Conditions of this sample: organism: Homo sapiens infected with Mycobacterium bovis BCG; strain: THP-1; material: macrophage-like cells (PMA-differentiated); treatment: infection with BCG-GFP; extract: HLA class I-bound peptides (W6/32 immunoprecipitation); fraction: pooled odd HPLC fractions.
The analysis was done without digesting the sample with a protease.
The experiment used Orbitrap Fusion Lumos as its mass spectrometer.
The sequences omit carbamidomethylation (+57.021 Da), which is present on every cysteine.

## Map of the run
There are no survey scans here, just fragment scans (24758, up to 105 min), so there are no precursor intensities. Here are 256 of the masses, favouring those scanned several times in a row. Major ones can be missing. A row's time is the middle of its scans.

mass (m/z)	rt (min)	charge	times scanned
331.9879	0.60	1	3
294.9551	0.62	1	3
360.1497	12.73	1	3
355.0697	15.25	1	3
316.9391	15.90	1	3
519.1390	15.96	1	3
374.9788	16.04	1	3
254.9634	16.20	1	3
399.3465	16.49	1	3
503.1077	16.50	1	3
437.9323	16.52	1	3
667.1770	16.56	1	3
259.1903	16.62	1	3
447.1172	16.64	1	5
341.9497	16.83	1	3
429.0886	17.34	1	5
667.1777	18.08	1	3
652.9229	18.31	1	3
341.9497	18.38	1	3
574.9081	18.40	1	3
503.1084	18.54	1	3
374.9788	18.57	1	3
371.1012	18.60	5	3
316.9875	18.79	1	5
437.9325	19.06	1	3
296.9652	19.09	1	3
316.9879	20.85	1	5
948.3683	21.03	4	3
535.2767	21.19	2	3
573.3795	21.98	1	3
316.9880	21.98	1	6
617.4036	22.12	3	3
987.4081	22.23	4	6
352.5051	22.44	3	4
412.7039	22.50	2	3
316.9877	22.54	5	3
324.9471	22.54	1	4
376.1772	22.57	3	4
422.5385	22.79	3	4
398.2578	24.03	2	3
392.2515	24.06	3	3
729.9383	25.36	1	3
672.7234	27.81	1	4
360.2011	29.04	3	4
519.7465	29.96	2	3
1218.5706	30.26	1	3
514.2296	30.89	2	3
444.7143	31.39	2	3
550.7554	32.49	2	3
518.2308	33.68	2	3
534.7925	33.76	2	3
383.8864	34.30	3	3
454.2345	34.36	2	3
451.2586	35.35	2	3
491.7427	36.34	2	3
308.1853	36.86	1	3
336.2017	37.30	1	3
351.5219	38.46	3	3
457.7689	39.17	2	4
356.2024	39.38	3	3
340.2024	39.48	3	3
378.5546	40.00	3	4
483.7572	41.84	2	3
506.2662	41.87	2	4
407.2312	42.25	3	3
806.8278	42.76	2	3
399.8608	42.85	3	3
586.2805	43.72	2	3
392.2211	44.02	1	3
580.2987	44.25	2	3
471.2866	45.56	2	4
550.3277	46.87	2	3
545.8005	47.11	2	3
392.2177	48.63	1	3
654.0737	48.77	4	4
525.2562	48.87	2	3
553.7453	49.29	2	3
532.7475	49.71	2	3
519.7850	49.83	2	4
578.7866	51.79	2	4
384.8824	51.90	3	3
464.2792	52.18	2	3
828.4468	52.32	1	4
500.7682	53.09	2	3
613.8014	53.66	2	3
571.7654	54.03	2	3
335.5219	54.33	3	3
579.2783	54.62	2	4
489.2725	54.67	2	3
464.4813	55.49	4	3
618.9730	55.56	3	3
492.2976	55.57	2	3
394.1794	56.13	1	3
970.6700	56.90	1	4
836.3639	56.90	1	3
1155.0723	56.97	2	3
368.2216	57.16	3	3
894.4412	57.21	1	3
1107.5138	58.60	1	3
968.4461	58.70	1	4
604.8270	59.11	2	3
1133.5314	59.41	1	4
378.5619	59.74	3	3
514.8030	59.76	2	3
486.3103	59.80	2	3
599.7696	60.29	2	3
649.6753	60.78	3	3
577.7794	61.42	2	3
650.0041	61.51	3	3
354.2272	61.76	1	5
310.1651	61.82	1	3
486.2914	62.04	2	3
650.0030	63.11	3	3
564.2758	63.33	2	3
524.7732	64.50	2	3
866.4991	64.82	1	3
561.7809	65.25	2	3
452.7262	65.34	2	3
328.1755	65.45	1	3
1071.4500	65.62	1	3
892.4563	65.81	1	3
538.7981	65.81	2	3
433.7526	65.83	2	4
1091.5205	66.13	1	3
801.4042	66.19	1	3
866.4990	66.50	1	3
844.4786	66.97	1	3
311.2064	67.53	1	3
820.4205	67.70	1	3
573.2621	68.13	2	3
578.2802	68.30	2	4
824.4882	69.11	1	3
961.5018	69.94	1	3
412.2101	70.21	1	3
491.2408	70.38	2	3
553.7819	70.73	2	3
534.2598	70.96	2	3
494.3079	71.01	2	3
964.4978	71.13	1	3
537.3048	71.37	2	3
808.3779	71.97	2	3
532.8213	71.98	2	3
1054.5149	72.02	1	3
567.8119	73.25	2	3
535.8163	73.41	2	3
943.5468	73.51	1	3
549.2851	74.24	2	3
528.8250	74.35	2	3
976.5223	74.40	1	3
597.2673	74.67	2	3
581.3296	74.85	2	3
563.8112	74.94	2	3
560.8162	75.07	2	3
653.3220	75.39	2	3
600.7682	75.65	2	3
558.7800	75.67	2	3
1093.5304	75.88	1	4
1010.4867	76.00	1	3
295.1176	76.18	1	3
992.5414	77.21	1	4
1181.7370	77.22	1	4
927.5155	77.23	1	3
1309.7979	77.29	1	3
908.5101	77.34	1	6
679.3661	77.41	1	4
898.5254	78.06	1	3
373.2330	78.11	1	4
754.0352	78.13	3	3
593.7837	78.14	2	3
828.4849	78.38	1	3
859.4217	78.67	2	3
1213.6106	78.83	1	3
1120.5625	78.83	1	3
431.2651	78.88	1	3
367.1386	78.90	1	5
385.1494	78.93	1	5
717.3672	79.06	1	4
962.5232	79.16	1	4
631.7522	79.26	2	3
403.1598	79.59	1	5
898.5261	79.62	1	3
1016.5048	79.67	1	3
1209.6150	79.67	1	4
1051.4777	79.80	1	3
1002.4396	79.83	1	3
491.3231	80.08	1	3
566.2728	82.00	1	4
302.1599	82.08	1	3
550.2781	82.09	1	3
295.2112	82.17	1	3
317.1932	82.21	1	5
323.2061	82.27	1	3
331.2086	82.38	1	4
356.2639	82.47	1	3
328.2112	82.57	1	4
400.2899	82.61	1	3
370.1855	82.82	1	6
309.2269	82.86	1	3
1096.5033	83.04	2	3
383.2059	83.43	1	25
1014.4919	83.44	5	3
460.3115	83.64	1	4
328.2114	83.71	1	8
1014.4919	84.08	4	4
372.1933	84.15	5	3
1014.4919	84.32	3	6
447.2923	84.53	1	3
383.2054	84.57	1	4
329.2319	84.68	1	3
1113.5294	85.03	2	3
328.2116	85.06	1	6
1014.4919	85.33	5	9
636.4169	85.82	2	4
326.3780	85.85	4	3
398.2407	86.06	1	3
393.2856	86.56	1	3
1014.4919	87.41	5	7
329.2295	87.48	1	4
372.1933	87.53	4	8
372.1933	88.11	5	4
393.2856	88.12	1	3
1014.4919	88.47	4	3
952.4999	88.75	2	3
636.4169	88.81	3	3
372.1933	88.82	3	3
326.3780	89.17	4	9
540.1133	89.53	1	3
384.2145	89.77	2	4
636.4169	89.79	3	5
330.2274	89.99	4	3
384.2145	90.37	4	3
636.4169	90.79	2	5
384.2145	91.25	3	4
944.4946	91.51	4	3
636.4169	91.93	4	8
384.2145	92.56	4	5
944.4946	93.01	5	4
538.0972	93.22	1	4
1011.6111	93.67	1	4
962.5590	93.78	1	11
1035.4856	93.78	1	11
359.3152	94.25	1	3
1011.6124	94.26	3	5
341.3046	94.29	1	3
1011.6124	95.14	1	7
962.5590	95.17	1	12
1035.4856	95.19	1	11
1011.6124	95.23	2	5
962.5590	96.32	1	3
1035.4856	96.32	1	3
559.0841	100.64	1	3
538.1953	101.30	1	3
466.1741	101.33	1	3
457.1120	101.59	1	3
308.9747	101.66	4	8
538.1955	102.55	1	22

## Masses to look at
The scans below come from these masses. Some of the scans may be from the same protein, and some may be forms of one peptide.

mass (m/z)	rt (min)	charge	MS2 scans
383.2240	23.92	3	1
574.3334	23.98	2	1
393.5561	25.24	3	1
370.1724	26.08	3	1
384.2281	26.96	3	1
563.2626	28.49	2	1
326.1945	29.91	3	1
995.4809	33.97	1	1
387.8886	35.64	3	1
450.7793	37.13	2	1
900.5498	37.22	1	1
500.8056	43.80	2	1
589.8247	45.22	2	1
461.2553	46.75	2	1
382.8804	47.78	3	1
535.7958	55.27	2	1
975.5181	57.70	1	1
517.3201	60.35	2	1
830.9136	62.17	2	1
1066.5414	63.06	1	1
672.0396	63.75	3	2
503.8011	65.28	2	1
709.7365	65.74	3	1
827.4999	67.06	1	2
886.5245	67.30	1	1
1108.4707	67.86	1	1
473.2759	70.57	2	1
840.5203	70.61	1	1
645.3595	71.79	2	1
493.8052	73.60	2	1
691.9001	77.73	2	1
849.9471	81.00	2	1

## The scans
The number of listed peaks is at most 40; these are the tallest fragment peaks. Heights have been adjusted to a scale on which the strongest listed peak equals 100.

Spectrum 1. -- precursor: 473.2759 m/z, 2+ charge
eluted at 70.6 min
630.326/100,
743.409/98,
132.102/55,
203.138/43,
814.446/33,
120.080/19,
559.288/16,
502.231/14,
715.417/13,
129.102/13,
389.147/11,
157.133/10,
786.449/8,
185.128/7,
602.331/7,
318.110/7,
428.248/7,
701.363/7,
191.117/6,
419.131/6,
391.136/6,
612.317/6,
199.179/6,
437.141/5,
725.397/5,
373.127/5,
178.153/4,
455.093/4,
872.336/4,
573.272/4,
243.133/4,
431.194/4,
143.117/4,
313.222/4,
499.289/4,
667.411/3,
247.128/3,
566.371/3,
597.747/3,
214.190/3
Fragment ions:
y1: 132.102
y2: 203.138
b3: 313.222
b4: 428.248
b5: 559.288
b6: 630.326
b7: 743.409
b8: 814.446
y2-18: 185.128
b6-18: 612.317
b7-18: 725.397
a2: 214.190
a6: 602.331
a7: 715.417
a8: 786.449
int ADM: 318.110
int ADMA: 389.147
int LADM: 431.194
Likeliest peptide: KLADMALAL
Chance of being right: 0.99

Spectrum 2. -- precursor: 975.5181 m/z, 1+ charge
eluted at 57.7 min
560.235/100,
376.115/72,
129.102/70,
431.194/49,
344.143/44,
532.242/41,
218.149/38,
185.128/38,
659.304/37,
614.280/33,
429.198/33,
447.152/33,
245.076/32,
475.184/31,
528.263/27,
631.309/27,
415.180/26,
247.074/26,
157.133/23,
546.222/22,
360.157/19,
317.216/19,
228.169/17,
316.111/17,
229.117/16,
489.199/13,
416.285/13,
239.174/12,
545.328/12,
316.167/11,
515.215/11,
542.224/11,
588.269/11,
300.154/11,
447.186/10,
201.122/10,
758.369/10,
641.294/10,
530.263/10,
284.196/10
Fragment ions:
y2: 218.149
y3: 317.216
y4: 416.285
y5: 545.328
b2: 185.128
b3: 316.167
b4: 431.194
b5: 560.235
b6: 659.304
b7: 758.369
b5-18: 542.224
b6-18: 641.294
a2: 157.133
a5: 532.242
a6: 631.309
int DEV: 344.143
int LMD: 360.157
int MDE: 376.115
int MDEV: 475.184
int LMDE: 489.199
Likeliest peptide: ALMDEVVKA
Chance of being right: 0.99

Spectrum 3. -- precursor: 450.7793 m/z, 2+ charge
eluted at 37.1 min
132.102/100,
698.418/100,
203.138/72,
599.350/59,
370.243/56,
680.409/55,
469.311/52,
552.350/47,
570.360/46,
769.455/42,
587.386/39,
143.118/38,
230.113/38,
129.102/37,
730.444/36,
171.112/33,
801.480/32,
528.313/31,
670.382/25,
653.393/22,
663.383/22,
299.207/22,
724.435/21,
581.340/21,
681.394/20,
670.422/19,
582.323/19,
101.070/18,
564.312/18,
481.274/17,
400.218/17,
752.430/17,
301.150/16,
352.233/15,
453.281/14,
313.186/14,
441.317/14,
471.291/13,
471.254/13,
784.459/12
Fragment ions:
y1: 132.102
y2: 203.138
y7: 730.444
y8: 801.480
b2: 171.112
b3: 299.207
b4: 370.243
b5: 469.311
b6: 570.360
b7: 698.418
b8: 769.455
y3-18: 313.186
y8-17: 784.459
b4-18: 352.233
b6-18: 552.350
b7-18: 680.409
b7-17: 681.394
b8-17: 752.430
a2: 143.118
a5: 441.317
a7: 670.422
int TQ: 230.113
int TQA: 301.150
int AVTQ: 400.218
Imm-Q: 101.070
Likeliest peptide: VAKAVTQAL
Chance of being right: 0.99

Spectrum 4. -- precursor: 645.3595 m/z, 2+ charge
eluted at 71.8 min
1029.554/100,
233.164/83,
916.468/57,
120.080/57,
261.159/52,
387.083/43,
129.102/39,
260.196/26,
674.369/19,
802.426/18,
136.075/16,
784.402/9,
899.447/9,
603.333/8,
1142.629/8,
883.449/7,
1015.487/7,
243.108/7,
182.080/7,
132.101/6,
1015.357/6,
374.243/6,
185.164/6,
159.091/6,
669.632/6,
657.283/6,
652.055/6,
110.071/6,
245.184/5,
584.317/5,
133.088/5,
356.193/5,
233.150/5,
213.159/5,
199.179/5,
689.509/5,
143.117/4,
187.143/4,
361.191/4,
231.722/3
Fragment ions:
y1: 132.101
y2: 260.196
y5: 603.333
y6: 674.369
y7: 802.426
y8: 916.468
y9: 1029.554
y10: 1142.629
b2: 261.159
b3: 374.243
y8-17: 899.447
b7-18: 784.402
a2: 233.164
int NQ: 243.108
int LNQ: 356.193
Imm-F: 120.080
Likeliest peptide: FLLNQADEVKL
Chance of being right: 0.99

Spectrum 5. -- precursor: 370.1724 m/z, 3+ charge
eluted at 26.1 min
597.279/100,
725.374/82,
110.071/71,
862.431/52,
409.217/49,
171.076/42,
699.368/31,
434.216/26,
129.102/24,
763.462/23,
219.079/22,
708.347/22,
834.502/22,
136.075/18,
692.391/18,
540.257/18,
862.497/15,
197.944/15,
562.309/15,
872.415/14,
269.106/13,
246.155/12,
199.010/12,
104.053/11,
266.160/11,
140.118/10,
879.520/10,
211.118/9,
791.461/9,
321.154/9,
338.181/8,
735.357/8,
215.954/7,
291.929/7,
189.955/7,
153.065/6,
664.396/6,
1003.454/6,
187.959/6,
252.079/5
Fragment ions:
y2: 338.181
y3: 409.217
y4: 540.257
y5: 597.279
y6: 725.374
y7: 862.431
y2-17: 321.154
y6-17: 708.347
a2: 219.079
int HK: 266.160
int MH: 269.106
Imm-M: 104.053
Imm-H: 110.071
Imm-Y: 136.075
Likeliest peptide: DMHKGMARY
Chance of being right: 0.99

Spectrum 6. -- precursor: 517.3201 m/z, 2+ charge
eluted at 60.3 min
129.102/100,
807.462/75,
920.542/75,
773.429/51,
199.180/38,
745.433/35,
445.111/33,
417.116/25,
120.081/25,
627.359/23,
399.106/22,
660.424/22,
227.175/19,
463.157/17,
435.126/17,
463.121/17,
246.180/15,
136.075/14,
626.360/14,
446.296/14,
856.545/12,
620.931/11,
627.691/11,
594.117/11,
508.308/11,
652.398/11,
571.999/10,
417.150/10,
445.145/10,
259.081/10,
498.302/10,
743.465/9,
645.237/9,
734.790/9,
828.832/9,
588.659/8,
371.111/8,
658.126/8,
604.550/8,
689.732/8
Fragment ions:
y2: 246.180
y4: 446.296
y6: 660.424
y7: 807.462
y8: 920.542
b2: 227.175
y7-64: 743.465
y8-64: 856.545
a2: 199.180
precursor-18^2+: 508.308
Likeliest peptide: ILM(+15.99)TLTVKV
Chance of being right: 0.99

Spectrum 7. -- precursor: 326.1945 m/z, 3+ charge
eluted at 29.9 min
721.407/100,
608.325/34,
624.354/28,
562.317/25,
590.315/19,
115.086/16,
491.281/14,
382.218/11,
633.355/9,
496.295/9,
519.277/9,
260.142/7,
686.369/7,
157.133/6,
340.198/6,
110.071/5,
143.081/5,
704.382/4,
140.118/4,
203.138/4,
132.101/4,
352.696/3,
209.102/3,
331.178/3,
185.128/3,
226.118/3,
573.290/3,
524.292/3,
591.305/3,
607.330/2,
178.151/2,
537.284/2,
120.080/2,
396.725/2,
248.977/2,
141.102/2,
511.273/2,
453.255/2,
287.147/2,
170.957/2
Fragment ions:
y1: 132.101
y2: 203.138
y3: 340.198
y4: 496.295
y5: 624.354
y6: 721.407
y7^2+: 396.725
b2: 185.128
y5-17: 607.330
y6-17: 704.382
y6-17^2+: 352.696
a2: 157.133
int AA-28: 115.086
int AA: 143.081
int HA: 209.102
int PQ: 226.118
int PQR: 382.218
int APQR: 453.255
int PQRH: 519.277
int PQRHA: 590.315
Imm-H: 110.071
Likeliest peptide: LAAPQRHAL
Chance of being right: 0.99

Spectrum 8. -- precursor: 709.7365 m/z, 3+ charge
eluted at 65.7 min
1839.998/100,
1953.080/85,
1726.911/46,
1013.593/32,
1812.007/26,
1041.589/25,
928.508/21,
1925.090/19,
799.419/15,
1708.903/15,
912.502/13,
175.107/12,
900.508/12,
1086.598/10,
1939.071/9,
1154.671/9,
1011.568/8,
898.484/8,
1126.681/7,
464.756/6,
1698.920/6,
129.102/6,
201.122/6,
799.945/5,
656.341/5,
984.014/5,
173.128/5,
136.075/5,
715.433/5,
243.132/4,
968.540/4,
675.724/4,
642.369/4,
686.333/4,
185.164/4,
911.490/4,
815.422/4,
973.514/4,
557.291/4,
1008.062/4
Fragment ions:
y2: 175.107
y7: 715.433
y9: 973.514
y10: 1086.598
b2: 201.122
b7: 815.422
b8: 928.508
b8^2+: 464.756
b9: 1041.589
b10: 1154.671
b15: 1726.911
b16: 1839.998
b17: 1953.080
b15-18: 1708.903
b17-17^2+: 968.540
a2: 173.128
a8: 900.508
a9: 1013.593
a10: 1126.681
a15: 1698.920
a16: 1812.007
a17: 1925.090
int LE: 243.132
Likeliest peptide: LSEDKKNIILEEGKEILVG
Chance of being right: 0.99

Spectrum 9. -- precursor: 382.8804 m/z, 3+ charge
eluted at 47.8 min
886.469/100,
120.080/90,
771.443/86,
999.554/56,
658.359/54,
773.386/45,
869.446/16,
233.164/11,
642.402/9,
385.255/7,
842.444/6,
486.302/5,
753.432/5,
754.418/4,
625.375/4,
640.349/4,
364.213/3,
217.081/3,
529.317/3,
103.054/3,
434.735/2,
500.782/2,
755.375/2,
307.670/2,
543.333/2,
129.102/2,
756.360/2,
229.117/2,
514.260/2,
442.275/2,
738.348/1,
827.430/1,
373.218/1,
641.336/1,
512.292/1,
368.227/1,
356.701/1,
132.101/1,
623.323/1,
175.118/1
Fragment ions:
y1: 132.101
y3: 385.255
y4: 486.302
y5: 642.402
y6: 771.443
y7: 886.469
y8: 999.554
y3-17: 368.227
y5-17: 625.375
y6-18: 753.432
y6-17: 754.418
y7-17: 869.446
y7-18^2+: 434.735
a2: 233.164
int LD: 229.117
int LDER: 514.260
Imm-F: 120.080
Likeliest peptide: FLDERTPRL
Chance of being right: 0.99

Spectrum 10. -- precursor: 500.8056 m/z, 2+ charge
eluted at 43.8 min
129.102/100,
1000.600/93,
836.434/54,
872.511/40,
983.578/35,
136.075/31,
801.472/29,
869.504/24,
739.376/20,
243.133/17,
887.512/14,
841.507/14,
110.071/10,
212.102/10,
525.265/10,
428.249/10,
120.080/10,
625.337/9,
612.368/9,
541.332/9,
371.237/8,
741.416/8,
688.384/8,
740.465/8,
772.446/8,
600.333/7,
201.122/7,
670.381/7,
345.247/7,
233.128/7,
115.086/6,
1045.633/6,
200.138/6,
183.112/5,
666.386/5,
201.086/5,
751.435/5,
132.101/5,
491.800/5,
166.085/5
Fragment ions:
y1: 132.101
y6: 688.384
y7: 801.472
y8: 872.511
b2: 200.138
b4: 428.249
b7: 740.465
b8: 869.504
y2-18: 243.133
y6-18: 670.381
b2-17: 183.112
a8: 841.507
precursor-18^2+: 491.800
precursor: 1000.600
Likeliest peptide: KALDKIAEI
Chance of being right: 0.80
Not ruled out: AKEVIAKEL 0.15

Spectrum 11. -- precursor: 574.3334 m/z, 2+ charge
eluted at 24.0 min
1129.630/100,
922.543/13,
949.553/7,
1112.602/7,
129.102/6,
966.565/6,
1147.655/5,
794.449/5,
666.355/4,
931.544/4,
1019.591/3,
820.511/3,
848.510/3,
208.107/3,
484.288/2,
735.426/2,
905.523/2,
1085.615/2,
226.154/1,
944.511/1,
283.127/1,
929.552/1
Fragment ions:
y2: 283.127
y5: 666.355
y6: 794.449
y7: 922.543
y8: 1019.591
y7-17: 905.523
b2-18: 208.107
b6-17: 735.426
b7-17: 848.510
b8-17: 949.553
precursor: 1147.655
Likeliest peptide: QPKKNRITY
Chance of being right: 0.99

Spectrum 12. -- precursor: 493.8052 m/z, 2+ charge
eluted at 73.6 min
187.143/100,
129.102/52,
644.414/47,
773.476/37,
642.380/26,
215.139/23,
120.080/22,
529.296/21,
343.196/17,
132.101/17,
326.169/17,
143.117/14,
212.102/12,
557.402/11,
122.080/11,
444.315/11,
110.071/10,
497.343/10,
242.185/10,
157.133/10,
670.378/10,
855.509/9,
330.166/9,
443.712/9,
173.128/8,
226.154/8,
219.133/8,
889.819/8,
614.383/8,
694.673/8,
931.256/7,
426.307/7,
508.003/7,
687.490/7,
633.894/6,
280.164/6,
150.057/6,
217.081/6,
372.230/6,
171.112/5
Fragment ions:
y1: 132.101
y3: 343.196
b2: 242.185
b4: 426.307
b5: 497.343
b6: 644.414
b8: 855.509
y3-17: 326.169
Imm-F: 120.080
Likeliest peptide: KLLAAFPNL
Chance of being right: 0.99

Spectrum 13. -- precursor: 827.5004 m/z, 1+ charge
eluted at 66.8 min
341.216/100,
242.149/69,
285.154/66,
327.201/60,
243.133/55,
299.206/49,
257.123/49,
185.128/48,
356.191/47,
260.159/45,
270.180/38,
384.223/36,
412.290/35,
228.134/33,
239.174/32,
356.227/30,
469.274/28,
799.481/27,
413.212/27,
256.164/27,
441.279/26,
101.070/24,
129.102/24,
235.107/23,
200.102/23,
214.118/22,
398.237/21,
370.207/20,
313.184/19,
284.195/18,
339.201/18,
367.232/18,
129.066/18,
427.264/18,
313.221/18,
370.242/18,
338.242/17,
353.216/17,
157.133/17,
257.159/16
Fragment ions:
y2: 260.159
b2: 185.128
b3: 284.195
b4: 341.216
y2-18: 242.149
y3-18: 313.184
y4-18: 370.207
a2: 157.133
a4: 313.221
Imm-Q: 101.070
Likeliest peptide: IAVGVGAQL
Chance of being right: 0.99

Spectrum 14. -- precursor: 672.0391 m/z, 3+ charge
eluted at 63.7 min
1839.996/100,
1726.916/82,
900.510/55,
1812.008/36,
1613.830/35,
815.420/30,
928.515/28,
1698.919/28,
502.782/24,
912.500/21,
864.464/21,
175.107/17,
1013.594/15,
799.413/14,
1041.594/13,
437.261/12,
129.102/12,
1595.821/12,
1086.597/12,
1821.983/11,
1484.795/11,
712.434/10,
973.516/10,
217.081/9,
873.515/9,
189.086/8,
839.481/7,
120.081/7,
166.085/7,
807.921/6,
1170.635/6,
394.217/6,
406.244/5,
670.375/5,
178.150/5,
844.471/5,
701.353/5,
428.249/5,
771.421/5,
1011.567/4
Relative to scan 8, this peptide measures about 113.09 Da lighter. Shared peaks include scan 8's y2, y9 and y10. Moved by the same mass: that scan's b8 to 815.420 (b7 here), b9 to 928.515 (b8 here), b10 to 1041.594 (b9 here), b15 to 1613.830 (b14 here), b16 to 1726.916 (b15 here).
Fragment ions:
y2: 175.107
y8: 844.471
y9: 973.516
y10: 1086.597
b2: 217.081
b7: 815.420
b8: 928.515
b9: 1041.594
b10: 1170.635
b13: 1484.795
b14: 1613.830
b15: 1726.916
b16: 1839.996
b14-18: 1595.821
b16-18: 1821.983
a2: 189.086
a8: 900.510
a9: 1013.594
a15: 1698.919
a16: 1812.008
int GKEI: 428.249
Likeliest peptide: SEDKKNIILEEGKEILVG
Chance of being right: 0.99

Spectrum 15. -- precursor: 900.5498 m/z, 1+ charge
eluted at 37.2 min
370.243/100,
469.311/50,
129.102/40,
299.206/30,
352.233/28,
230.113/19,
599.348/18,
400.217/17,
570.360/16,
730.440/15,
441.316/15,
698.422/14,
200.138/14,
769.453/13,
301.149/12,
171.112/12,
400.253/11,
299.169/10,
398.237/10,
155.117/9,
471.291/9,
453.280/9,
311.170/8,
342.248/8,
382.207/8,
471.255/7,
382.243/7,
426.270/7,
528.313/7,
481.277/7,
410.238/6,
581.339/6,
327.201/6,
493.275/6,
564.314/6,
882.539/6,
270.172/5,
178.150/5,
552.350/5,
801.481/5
The same neutral mass as scan 3, at another charge and at about the same time. Shared peaks include that scan's b3, b4, b5, b6, b7, b8, y7 and y8.
Fragment ions:
y7: 730.440
y8: 801.481
b2: 171.112
b3: 299.206
b4: 370.243
b5: 469.311
b6: 570.360
b7: 698.422
b8: 769.453
b4-18: 352.233
b6-18: 552.350
a4: 342.248
a5: 441.316
precursor-18: 882.539
int AK: 200.138
int TQ: 230.113
int TQA: 301.149
int AVTQ: 400.217
int KAVT: 400.253
Likeliest peptide: VAKAVTQAL
Chance of being right: 0.99

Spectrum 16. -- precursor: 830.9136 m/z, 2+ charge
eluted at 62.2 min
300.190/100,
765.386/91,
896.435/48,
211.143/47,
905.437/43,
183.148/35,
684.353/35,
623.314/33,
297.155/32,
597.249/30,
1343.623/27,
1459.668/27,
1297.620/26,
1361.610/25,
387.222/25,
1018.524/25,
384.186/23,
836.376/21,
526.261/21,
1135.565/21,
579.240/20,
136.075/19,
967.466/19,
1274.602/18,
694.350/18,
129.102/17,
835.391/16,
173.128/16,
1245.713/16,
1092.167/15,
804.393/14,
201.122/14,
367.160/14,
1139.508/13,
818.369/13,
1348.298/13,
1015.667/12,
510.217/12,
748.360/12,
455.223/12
Fragment ions:
y3: 300.190
y4: 387.222
y7: 684.353
y9: 896.435
y10: 967.466
y12: 1135.565
b6: 526.261
b7: 623.314
b8: 694.350
b9: 765.386
b14: 1274.602
b15: 1361.610
b9-17: 748.360
b15-18: 1343.623
int PL-28: 183.148
int PL: 211.143
int PAQ: 297.155
int PAQS: 384.186
int PDPEA: 510.217
int PDPEAS: 597.249
Likeliest peptide: AAPAQSPAAPDPEASPLA
Chance of being right: 0.90

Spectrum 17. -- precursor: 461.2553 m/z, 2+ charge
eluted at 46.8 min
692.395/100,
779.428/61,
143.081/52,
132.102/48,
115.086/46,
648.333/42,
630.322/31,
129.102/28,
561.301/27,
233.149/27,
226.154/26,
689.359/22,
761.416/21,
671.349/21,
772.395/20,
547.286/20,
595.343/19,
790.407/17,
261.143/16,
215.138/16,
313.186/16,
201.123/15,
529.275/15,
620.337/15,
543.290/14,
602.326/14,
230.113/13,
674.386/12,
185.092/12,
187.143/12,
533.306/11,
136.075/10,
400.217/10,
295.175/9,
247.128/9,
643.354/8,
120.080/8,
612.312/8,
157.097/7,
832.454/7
Fragment ions:
y1: 132.102
y2: 233.149
y5: 595.343
y6: 692.395
y7: 779.428
b2: 143.081
b3: 230.113
b7: 689.359
b8: 790.407
y2-18: 215.138
y6-18: 674.386
y7-18: 761.416
y8-18: 832.454
b7-18: 671.349
b8-18: 772.395
a2: 115.086
int SP-28: 157.097
int SP: 185.092
int PK: 226.154
int SPK-18: 295.175
int SPK: 313.186
int SPKS: 400.217
int PKSFT: 561.301
Imm-F: 120.080
Likeliest peptide: AASPKSFTL
Chance of being right: 0.99

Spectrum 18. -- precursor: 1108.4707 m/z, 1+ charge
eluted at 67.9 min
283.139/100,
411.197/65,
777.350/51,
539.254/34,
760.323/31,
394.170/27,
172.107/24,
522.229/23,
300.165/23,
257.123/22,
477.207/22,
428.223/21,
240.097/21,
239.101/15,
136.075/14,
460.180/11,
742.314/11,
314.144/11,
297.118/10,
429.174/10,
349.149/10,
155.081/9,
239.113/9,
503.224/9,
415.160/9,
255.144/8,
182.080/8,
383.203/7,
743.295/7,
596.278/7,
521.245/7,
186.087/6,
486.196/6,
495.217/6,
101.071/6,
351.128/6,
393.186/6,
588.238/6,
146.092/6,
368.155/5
Fragment ions:
y1: 182.080
y2: 239.101
y4: 495.217
y7: 777.350
b4: 429.174
b5: 486.196
b7: 742.314
y3-18: 349.149
y4-18: 477.207
y7-17: 760.323
int PGQ: 283.139
int GQQ: 314.144
int PGQQ: 411.197
int PGQQQ: 539.254
int PGQQQG: 596.278
Imm-Q: 101.071
Imm-Y: 136.075
Likeliest peptide: (-17.03)-QGYPGQQQGY
Chance of being right: 0.99

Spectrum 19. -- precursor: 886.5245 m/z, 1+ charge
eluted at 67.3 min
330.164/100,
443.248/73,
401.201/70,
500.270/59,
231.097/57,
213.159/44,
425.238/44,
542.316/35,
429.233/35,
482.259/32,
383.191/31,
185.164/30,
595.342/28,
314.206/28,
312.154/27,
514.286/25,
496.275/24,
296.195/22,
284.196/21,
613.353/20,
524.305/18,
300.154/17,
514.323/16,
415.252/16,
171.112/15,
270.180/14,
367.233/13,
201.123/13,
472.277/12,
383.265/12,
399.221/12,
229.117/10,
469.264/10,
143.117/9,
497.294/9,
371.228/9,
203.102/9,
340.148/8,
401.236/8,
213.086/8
Fragment ions:
y4: 415.252
b2: 213.159
b3: 314.206
b4: 401.236
b5: 472.277
a2: 185.164
Likeliest peptide: VLTSALSPV
Chance of being right: 0.85

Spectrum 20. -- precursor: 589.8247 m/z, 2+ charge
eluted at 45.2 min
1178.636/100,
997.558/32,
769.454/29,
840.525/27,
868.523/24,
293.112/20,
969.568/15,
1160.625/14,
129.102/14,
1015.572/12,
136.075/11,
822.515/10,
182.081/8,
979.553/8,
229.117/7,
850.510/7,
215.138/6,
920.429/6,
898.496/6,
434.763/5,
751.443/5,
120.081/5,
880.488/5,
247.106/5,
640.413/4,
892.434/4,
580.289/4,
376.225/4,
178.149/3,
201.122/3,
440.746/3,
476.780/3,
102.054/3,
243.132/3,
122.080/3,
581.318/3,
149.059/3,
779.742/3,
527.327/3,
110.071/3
Fragment ions:
y1: 182.081
b2: 243.132
b4: 527.327
b5: 640.413
b6: 769.454
b7: 868.523
b7^2+: 434.763
b8: 997.558
y2-18: 293.112
b6-18: 751.443
b6-18^2+: 376.225
b7-18: 850.510
b8-18: 979.553
a1: 102.054
a2: 215.138
a7: 840.525
a8: 969.568
precursor: 1178.636
int EV-28: 201.122
int EV: 229.117
Imm-Y: 136.075
Likeliest peptide: ELRKLEVEY
Chance of being right: 0.99

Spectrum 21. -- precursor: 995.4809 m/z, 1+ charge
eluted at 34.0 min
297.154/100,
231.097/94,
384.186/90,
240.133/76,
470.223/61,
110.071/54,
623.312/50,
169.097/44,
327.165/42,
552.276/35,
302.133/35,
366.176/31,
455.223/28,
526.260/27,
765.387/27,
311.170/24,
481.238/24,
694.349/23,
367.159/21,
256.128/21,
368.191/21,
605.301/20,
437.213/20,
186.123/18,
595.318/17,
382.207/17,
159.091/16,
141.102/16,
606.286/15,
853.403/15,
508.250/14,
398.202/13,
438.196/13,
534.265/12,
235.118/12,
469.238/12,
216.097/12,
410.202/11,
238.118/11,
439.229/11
Against scan 16, the neutral mass is about 665.34 Da lighter. Recurring here: that scan's b6, b7, b8 and b9. Moved by the same mass: that scan's y9 to 231.097 (y2 here), y10 to 302.133 (y3 here), y12 to 470.223 (y5 here).
Fragment ions:
y2: 231.097
y3: 302.133
y5: 470.223
y9: 853.403
b3: 240.133
b4: 311.170
b5: 439.229
b6: 526.260
b7: 623.312
b8: 694.349
b9: 765.387
b6-18: 508.250
b7-18: 605.301
b7-17: 606.286
a7: 595.318
int AP-28: 141.102
int AP: 169.097
int QS: 216.097
int SPA-18: 238.118
int SPA: 256.128
int PAQ: 297.154
int SPAA: 327.165
int APAQ: 368.191
int PAQS: 384.186
int PAQSP: 481.238
int PAQSPA: 552.276
Likeliest peptide: AAPAQSPAAPD
Chance of being right: 0.99

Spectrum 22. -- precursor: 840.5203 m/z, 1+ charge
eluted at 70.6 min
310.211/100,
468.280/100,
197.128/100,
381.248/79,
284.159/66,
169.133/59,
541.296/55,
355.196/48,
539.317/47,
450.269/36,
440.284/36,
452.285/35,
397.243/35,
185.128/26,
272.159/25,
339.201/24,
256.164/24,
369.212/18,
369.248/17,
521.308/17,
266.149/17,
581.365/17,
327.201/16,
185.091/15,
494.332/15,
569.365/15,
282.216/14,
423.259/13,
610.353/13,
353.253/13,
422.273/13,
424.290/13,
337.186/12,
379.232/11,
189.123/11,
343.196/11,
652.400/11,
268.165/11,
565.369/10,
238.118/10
Fragment ions:
y2: 189.123
y6: 569.365
b2: 185.128
b3: 272.159
b4: 369.212
b5: 468.280
b6: 581.365
b7: 652.400
b5-18: 450.269
a5: 440.284
int IAA: 256.164
int SPV-18: 266.149
int SPV: 284.159
int PVI: 310.211
int ASPV: 355.196
int PVIA: 381.248
int SPVI: 397.243
int PVIAA: 452.285
Likeliest peptide: IASPVIAAV
Chance of being right: 0.99

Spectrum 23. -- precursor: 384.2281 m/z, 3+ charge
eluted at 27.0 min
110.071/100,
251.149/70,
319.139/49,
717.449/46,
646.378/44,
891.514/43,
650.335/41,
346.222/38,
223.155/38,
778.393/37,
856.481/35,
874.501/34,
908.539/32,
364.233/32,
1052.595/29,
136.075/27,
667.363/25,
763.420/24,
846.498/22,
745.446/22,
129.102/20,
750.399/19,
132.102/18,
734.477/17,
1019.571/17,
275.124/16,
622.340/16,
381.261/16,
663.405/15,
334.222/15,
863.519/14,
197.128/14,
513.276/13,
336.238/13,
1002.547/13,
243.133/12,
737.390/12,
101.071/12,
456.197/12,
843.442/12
Fragment ions:
y1: 132.102
b5: 663.405
b7: 891.514
b8: 1019.571
y2-17: 243.133
b5-17: 646.378
b6-17: 745.446
b7-17: 874.501
b8-17: 1002.547
a7: 863.519
int QRVE: 513.276
Imm-Q: 101.071
Imm-H: 110.071
Likeliest peptide: KLHQRVEQL
Chance of being right: 0.90

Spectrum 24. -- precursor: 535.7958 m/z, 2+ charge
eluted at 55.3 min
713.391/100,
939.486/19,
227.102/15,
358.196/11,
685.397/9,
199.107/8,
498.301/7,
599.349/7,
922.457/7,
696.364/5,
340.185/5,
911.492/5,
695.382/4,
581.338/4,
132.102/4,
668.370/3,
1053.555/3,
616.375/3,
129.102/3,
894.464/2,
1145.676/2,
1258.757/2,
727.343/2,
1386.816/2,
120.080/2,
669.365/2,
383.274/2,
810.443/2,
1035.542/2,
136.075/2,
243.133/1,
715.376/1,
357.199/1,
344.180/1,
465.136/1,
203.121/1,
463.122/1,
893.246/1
Fragment ions:
y1: 132.102
y3: 358.196
b3: 383.274
b4: 498.301
b5: 599.349
b6: 713.391
b6^2+: 357.199
b7: 810.443
b8: 939.486
y2-18: 243.133
y3-18: 340.185
b5-18: 581.338
b6-18: 695.382
b6-17: 696.364
b8-17: 922.457
a6: 685.397
a8: 911.492
int PE-28: 199.107
int PE: 227.102
Likeliest peptide: RLLDTNPEI
Chance of being right: 0.99

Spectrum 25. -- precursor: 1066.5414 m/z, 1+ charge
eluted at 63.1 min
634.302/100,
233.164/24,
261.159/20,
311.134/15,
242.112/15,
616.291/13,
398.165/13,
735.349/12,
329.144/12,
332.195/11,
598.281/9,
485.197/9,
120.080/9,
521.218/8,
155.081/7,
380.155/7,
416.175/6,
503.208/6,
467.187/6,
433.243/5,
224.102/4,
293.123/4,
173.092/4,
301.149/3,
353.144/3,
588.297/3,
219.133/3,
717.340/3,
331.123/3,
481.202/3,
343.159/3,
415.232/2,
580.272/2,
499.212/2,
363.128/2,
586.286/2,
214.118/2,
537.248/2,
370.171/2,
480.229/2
Fragment ions:
y2: 219.133
y5: 480.229
y6: 537.248
y7: 634.302
y8: 735.349
b2: 261.159
b3: 332.195
b4: 433.243
y7-18: 616.291
y8-18: 717.340
a2: 233.164
int PG: 155.081
int AT: 173.092
int PGS-18: 224.102
int PGS: 242.112
int PGSS: 329.144
int TPGS: 343.159
int PGSSS: 416.175
int PGSSSS: 503.208
Imm-F: 120.080
Likeliest peptide: FIATPGSSSSL
Chance of being right: 0.99

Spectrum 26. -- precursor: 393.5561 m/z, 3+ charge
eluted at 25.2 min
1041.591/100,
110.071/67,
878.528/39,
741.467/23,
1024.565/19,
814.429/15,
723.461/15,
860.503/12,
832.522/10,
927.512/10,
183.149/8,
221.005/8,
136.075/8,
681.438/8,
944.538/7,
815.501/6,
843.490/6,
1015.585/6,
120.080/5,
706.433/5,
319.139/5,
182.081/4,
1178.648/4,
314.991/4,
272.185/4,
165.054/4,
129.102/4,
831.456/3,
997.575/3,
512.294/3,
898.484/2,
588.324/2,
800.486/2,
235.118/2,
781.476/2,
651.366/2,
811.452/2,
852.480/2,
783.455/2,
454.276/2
Fragment ions:
y1: 182.081
y2: 319.139
y4: 588.324
y6: 831.456
y7: 944.538
y8: 1041.591
b2: 235.118
b8: 997.575
y6-17: 814.429
y7-17: 927.512
y8-17: 1024.565
y8-18^2+: 512.294
b7-17: 843.490
precursor: 1178.648
int PISR: 454.276
int PISRLR: 723.461
Imm-H: 110.071
Imm-Y: 136.075
Likeliest peptide: HPISRLRHY
Chance of being right: 0.99

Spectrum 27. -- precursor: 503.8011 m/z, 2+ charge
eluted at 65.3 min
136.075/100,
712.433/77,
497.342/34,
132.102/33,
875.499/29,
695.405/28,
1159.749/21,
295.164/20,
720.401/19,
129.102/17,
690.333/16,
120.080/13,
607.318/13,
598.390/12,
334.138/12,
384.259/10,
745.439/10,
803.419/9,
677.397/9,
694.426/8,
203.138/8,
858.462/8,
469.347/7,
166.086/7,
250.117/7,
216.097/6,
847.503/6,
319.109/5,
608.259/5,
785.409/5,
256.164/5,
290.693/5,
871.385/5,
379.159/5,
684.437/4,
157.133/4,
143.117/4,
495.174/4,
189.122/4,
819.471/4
Fragment ions:
y1: 132.102
y2: 295.164
b4: 384.259
b5: 497.342
b6: 598.390
b7: 712.433
b8: 875.499
b6-18^2+: 290.693
b7-18: 694.426
b7-17: 695.405
b8-17: 858.462
a5: 469.347
a7: 684.437
a8: 847.503
int TN: 216.097
int LAA: 256.164
int TNY: 379.159
Imm-Y: 136.075
Likeliest peptide: KLAALTNYL
Chance of being right: 0.99

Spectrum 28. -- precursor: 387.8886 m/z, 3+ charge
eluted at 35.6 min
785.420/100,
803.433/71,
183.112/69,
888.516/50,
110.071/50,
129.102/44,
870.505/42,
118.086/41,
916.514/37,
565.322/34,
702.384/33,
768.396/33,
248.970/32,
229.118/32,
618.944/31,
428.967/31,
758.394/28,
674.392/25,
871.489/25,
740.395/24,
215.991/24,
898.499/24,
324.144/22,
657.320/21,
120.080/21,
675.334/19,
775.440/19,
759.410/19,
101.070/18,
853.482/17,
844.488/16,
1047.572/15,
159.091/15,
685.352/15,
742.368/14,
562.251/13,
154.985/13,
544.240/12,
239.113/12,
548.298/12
Fragment ions:
y1: 118.086
b4: 565.322
b5: 702.384
b6: 803.433
b7: 916.514
y2-17: 229.118
b4-17: 548.298
b5-17: 685.352
b6-18: 785.420
b7-18: 898.499
a5: 674.392
a6: 775.440
a7: 888.516
int WHHT: 562.251
Imm-Q: 101.070
Imm-H: 110.071
Imm-W: 159.091
Likeliest peptide: KLWHHTLQV
Chance of being right: 0.99

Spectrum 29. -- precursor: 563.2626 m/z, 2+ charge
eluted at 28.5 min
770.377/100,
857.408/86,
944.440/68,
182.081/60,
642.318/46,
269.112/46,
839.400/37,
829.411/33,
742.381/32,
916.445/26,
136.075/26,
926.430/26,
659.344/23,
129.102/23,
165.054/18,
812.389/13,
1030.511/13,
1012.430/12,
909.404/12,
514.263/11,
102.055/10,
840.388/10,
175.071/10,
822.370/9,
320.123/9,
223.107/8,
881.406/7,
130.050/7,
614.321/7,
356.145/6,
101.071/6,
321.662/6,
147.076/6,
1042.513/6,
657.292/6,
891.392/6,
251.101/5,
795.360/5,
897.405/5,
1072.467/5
Fragment ions:
y1: 182.081
y2: 269.112
y3: 356.145
y7: 897.405
y8: 1012.430
b4: 514.263
b5: 642.318
b5^2+: 321.662
b6: 770.377
b7: 857.408
b8: 944.440
y2-18: 251.101
b7-18: 839.400
b7-17: 840.388
b8-18: 926.430
a5: 614.321
a6: 742.381
a7: 829.411
a8: 916.445
int SS-28: 147.076
int SS: 175.071
Imm-Q: 101.071
Imm-E: 102.055
Imm-Y: 136.075
Likeliest peptide: LDREQQSSY
Chance of being right: 0.99

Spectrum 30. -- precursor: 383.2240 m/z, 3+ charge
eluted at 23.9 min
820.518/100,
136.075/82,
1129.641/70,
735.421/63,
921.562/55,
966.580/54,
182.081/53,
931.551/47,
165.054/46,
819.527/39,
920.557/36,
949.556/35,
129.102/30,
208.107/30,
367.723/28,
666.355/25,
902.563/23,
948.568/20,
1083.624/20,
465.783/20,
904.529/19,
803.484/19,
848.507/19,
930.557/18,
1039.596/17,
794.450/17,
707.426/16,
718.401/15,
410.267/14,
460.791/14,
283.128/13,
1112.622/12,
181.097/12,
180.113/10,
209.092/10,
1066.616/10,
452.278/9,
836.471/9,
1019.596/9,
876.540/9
Same neutral mass as scan 11, at another charge and at about the same time. Shared peaks include that scan's y2, y5, y6 and y8.
Fragment ions:
y1: 182.081
y2: 283.128
y5: 666.355
y6: 794.450
y8: 1019.596
b8: 966.580
y7-18: 904.529
b2-18: 208.107
b2-17: 209.092
b6-17: 735.421
b6-18^2+: 367.723
b7-17: 848.507
b8-18: 948.568
b8-17: 949.556
Imm-Y: 136.075
Likeliest peptide: QPKKNRITY
Chance of being right: 0.99

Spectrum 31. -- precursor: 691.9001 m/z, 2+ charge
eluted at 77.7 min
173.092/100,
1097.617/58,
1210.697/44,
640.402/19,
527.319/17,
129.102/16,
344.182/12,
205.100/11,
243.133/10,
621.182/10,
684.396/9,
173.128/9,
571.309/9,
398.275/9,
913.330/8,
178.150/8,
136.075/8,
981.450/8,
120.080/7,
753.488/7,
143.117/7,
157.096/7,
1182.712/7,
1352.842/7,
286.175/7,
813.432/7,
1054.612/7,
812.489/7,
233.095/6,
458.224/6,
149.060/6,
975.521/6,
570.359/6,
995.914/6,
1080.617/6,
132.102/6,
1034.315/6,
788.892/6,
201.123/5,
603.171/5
Fragment ions:
y2: 173.092
y3: 286.175
y6: 570.359
y8: 812.489
y10: 1054.612
b5: 458.224
b6: 571.309
b7: 684.396
b8: 813.432
b11: 1097.617
b12: 1210.697
a12: 1182.712
int SL-28: 173.128
int SL: 201.123
int LE: 243.133
int GKVL: 398.275
Likeliest peptide: GASLELLEGKVLPG
Chance of being right: 0.99

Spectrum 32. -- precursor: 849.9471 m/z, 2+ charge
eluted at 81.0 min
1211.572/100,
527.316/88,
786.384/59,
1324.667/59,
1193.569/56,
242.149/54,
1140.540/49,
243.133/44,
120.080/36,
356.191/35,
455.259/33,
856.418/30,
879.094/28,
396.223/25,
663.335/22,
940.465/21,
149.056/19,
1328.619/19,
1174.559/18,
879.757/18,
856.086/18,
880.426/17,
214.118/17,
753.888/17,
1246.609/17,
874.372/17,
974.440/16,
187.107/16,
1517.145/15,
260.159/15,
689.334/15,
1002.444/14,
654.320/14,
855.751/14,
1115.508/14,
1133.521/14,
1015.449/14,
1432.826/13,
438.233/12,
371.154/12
Fragment ions: no ion series assigned
Likeliest peptide: no reliable match

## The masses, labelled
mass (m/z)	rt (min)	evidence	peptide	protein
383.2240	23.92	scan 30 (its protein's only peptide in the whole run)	QPKKNRITY	CHM (rests on one peptide)
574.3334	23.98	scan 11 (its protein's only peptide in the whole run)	QPKKNRITY	CHM (rests on one peptide)
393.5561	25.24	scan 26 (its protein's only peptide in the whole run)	HPISRLRHY	BCKDHA (rests on one peptide)
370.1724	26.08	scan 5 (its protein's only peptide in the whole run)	DMHKGMARY	ZBTB1 (rests on one peptide)
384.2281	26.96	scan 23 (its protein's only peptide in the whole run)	KLHQRVEQL	CEBPD (rests on one peptide)
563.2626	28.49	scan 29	LDREQQSSY	DCHS1 (or a close relative)
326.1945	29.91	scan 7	LAAPQRHAL	IQGAP3
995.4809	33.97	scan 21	AAPAQSPAAPD	LACTB
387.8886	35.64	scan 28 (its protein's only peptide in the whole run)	KLWHHTLQV	DUS1L (rests on one peptide)
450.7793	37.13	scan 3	VAKAVTQAL	TLN1
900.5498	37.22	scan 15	VAKAVTQAL	TLN1
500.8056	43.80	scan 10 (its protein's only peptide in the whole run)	KALDKIAEI (uncertain)	SGF29, if the peptide is right (rests on one peptide)
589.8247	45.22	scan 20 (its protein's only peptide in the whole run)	ELRKLEVEY	WBP11 (rests on one peptide)
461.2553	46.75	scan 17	AASPKSFTL	TLN1 (or a close relative)
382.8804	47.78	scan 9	FLDERTPRL	GDAP1
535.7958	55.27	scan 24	RLLDTNPEI	TRIP12
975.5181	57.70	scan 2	ALMDEVVKA	PGK1
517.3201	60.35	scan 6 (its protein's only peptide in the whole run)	ILM(+15.99)TLTVKV	PLCG2 (rests on one peptide)
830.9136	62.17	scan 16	AAPAQSPAAPDPEASPLA	LACTB
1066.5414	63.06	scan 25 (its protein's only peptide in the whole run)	FIATPGSSSSL	NXF2 (or a close relative) (rests on one peptide)
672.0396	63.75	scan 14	SEDKKNIILEEGKEILVG	CFL1
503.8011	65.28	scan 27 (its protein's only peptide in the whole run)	KLAALTNYL	TANGO2 (rests on one peptide)
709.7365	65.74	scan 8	LSEDKKNIILEEGKEILVG	CFL1
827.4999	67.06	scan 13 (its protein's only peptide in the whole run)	IAVGVGAQL	CD63 (rests on one peptide)
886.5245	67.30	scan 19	VLTSALSPV	-
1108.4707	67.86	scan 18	(-17.03)-QGYPGQQQGY	SS18
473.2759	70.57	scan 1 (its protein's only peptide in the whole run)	KLADMALAL	ACADS (rests on one peptide)
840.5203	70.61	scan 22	IASPVIAAV	RNF19B
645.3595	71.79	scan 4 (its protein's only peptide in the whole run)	FLLNQADEVKL	ZNF438 (rests on one peptide)
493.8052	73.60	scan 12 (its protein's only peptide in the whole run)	KLLAAFPNL	KLHDC10 (rests on one peptide)
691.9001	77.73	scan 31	GASLELLEGKVLPG	PGK1
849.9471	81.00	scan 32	not assigned	-

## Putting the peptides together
- Scans 2 and 31: 2 peptides of Phosphoglycerate kinase 1 (PGK1, P00558, Homo sapiens). These scans cover residues 354-362 and 397-410 of its 417 residues.
- Scans 3, 15 and 17: 2 peptides of Talin-1 (TLN1, Q9Y490, Homo sapiens). These scans cover residues 360-368 and 1188-1196 of its 2541 residues. 1 of the peptides could also come from a close relative.
- Scans 8 and 14: 2 peptides of Cofilin-1 (CFL1, P23528, Homo sapiens). These scans cover residues 40-58 of its 166 residues.
- Scans 16 and 21: 2 peptides of Serine beta-lactamase-like protein LACTB, mitochondrial (LACTB, P83111, Homo sapiens). These scans cover residues 63-80 of its 547 residues.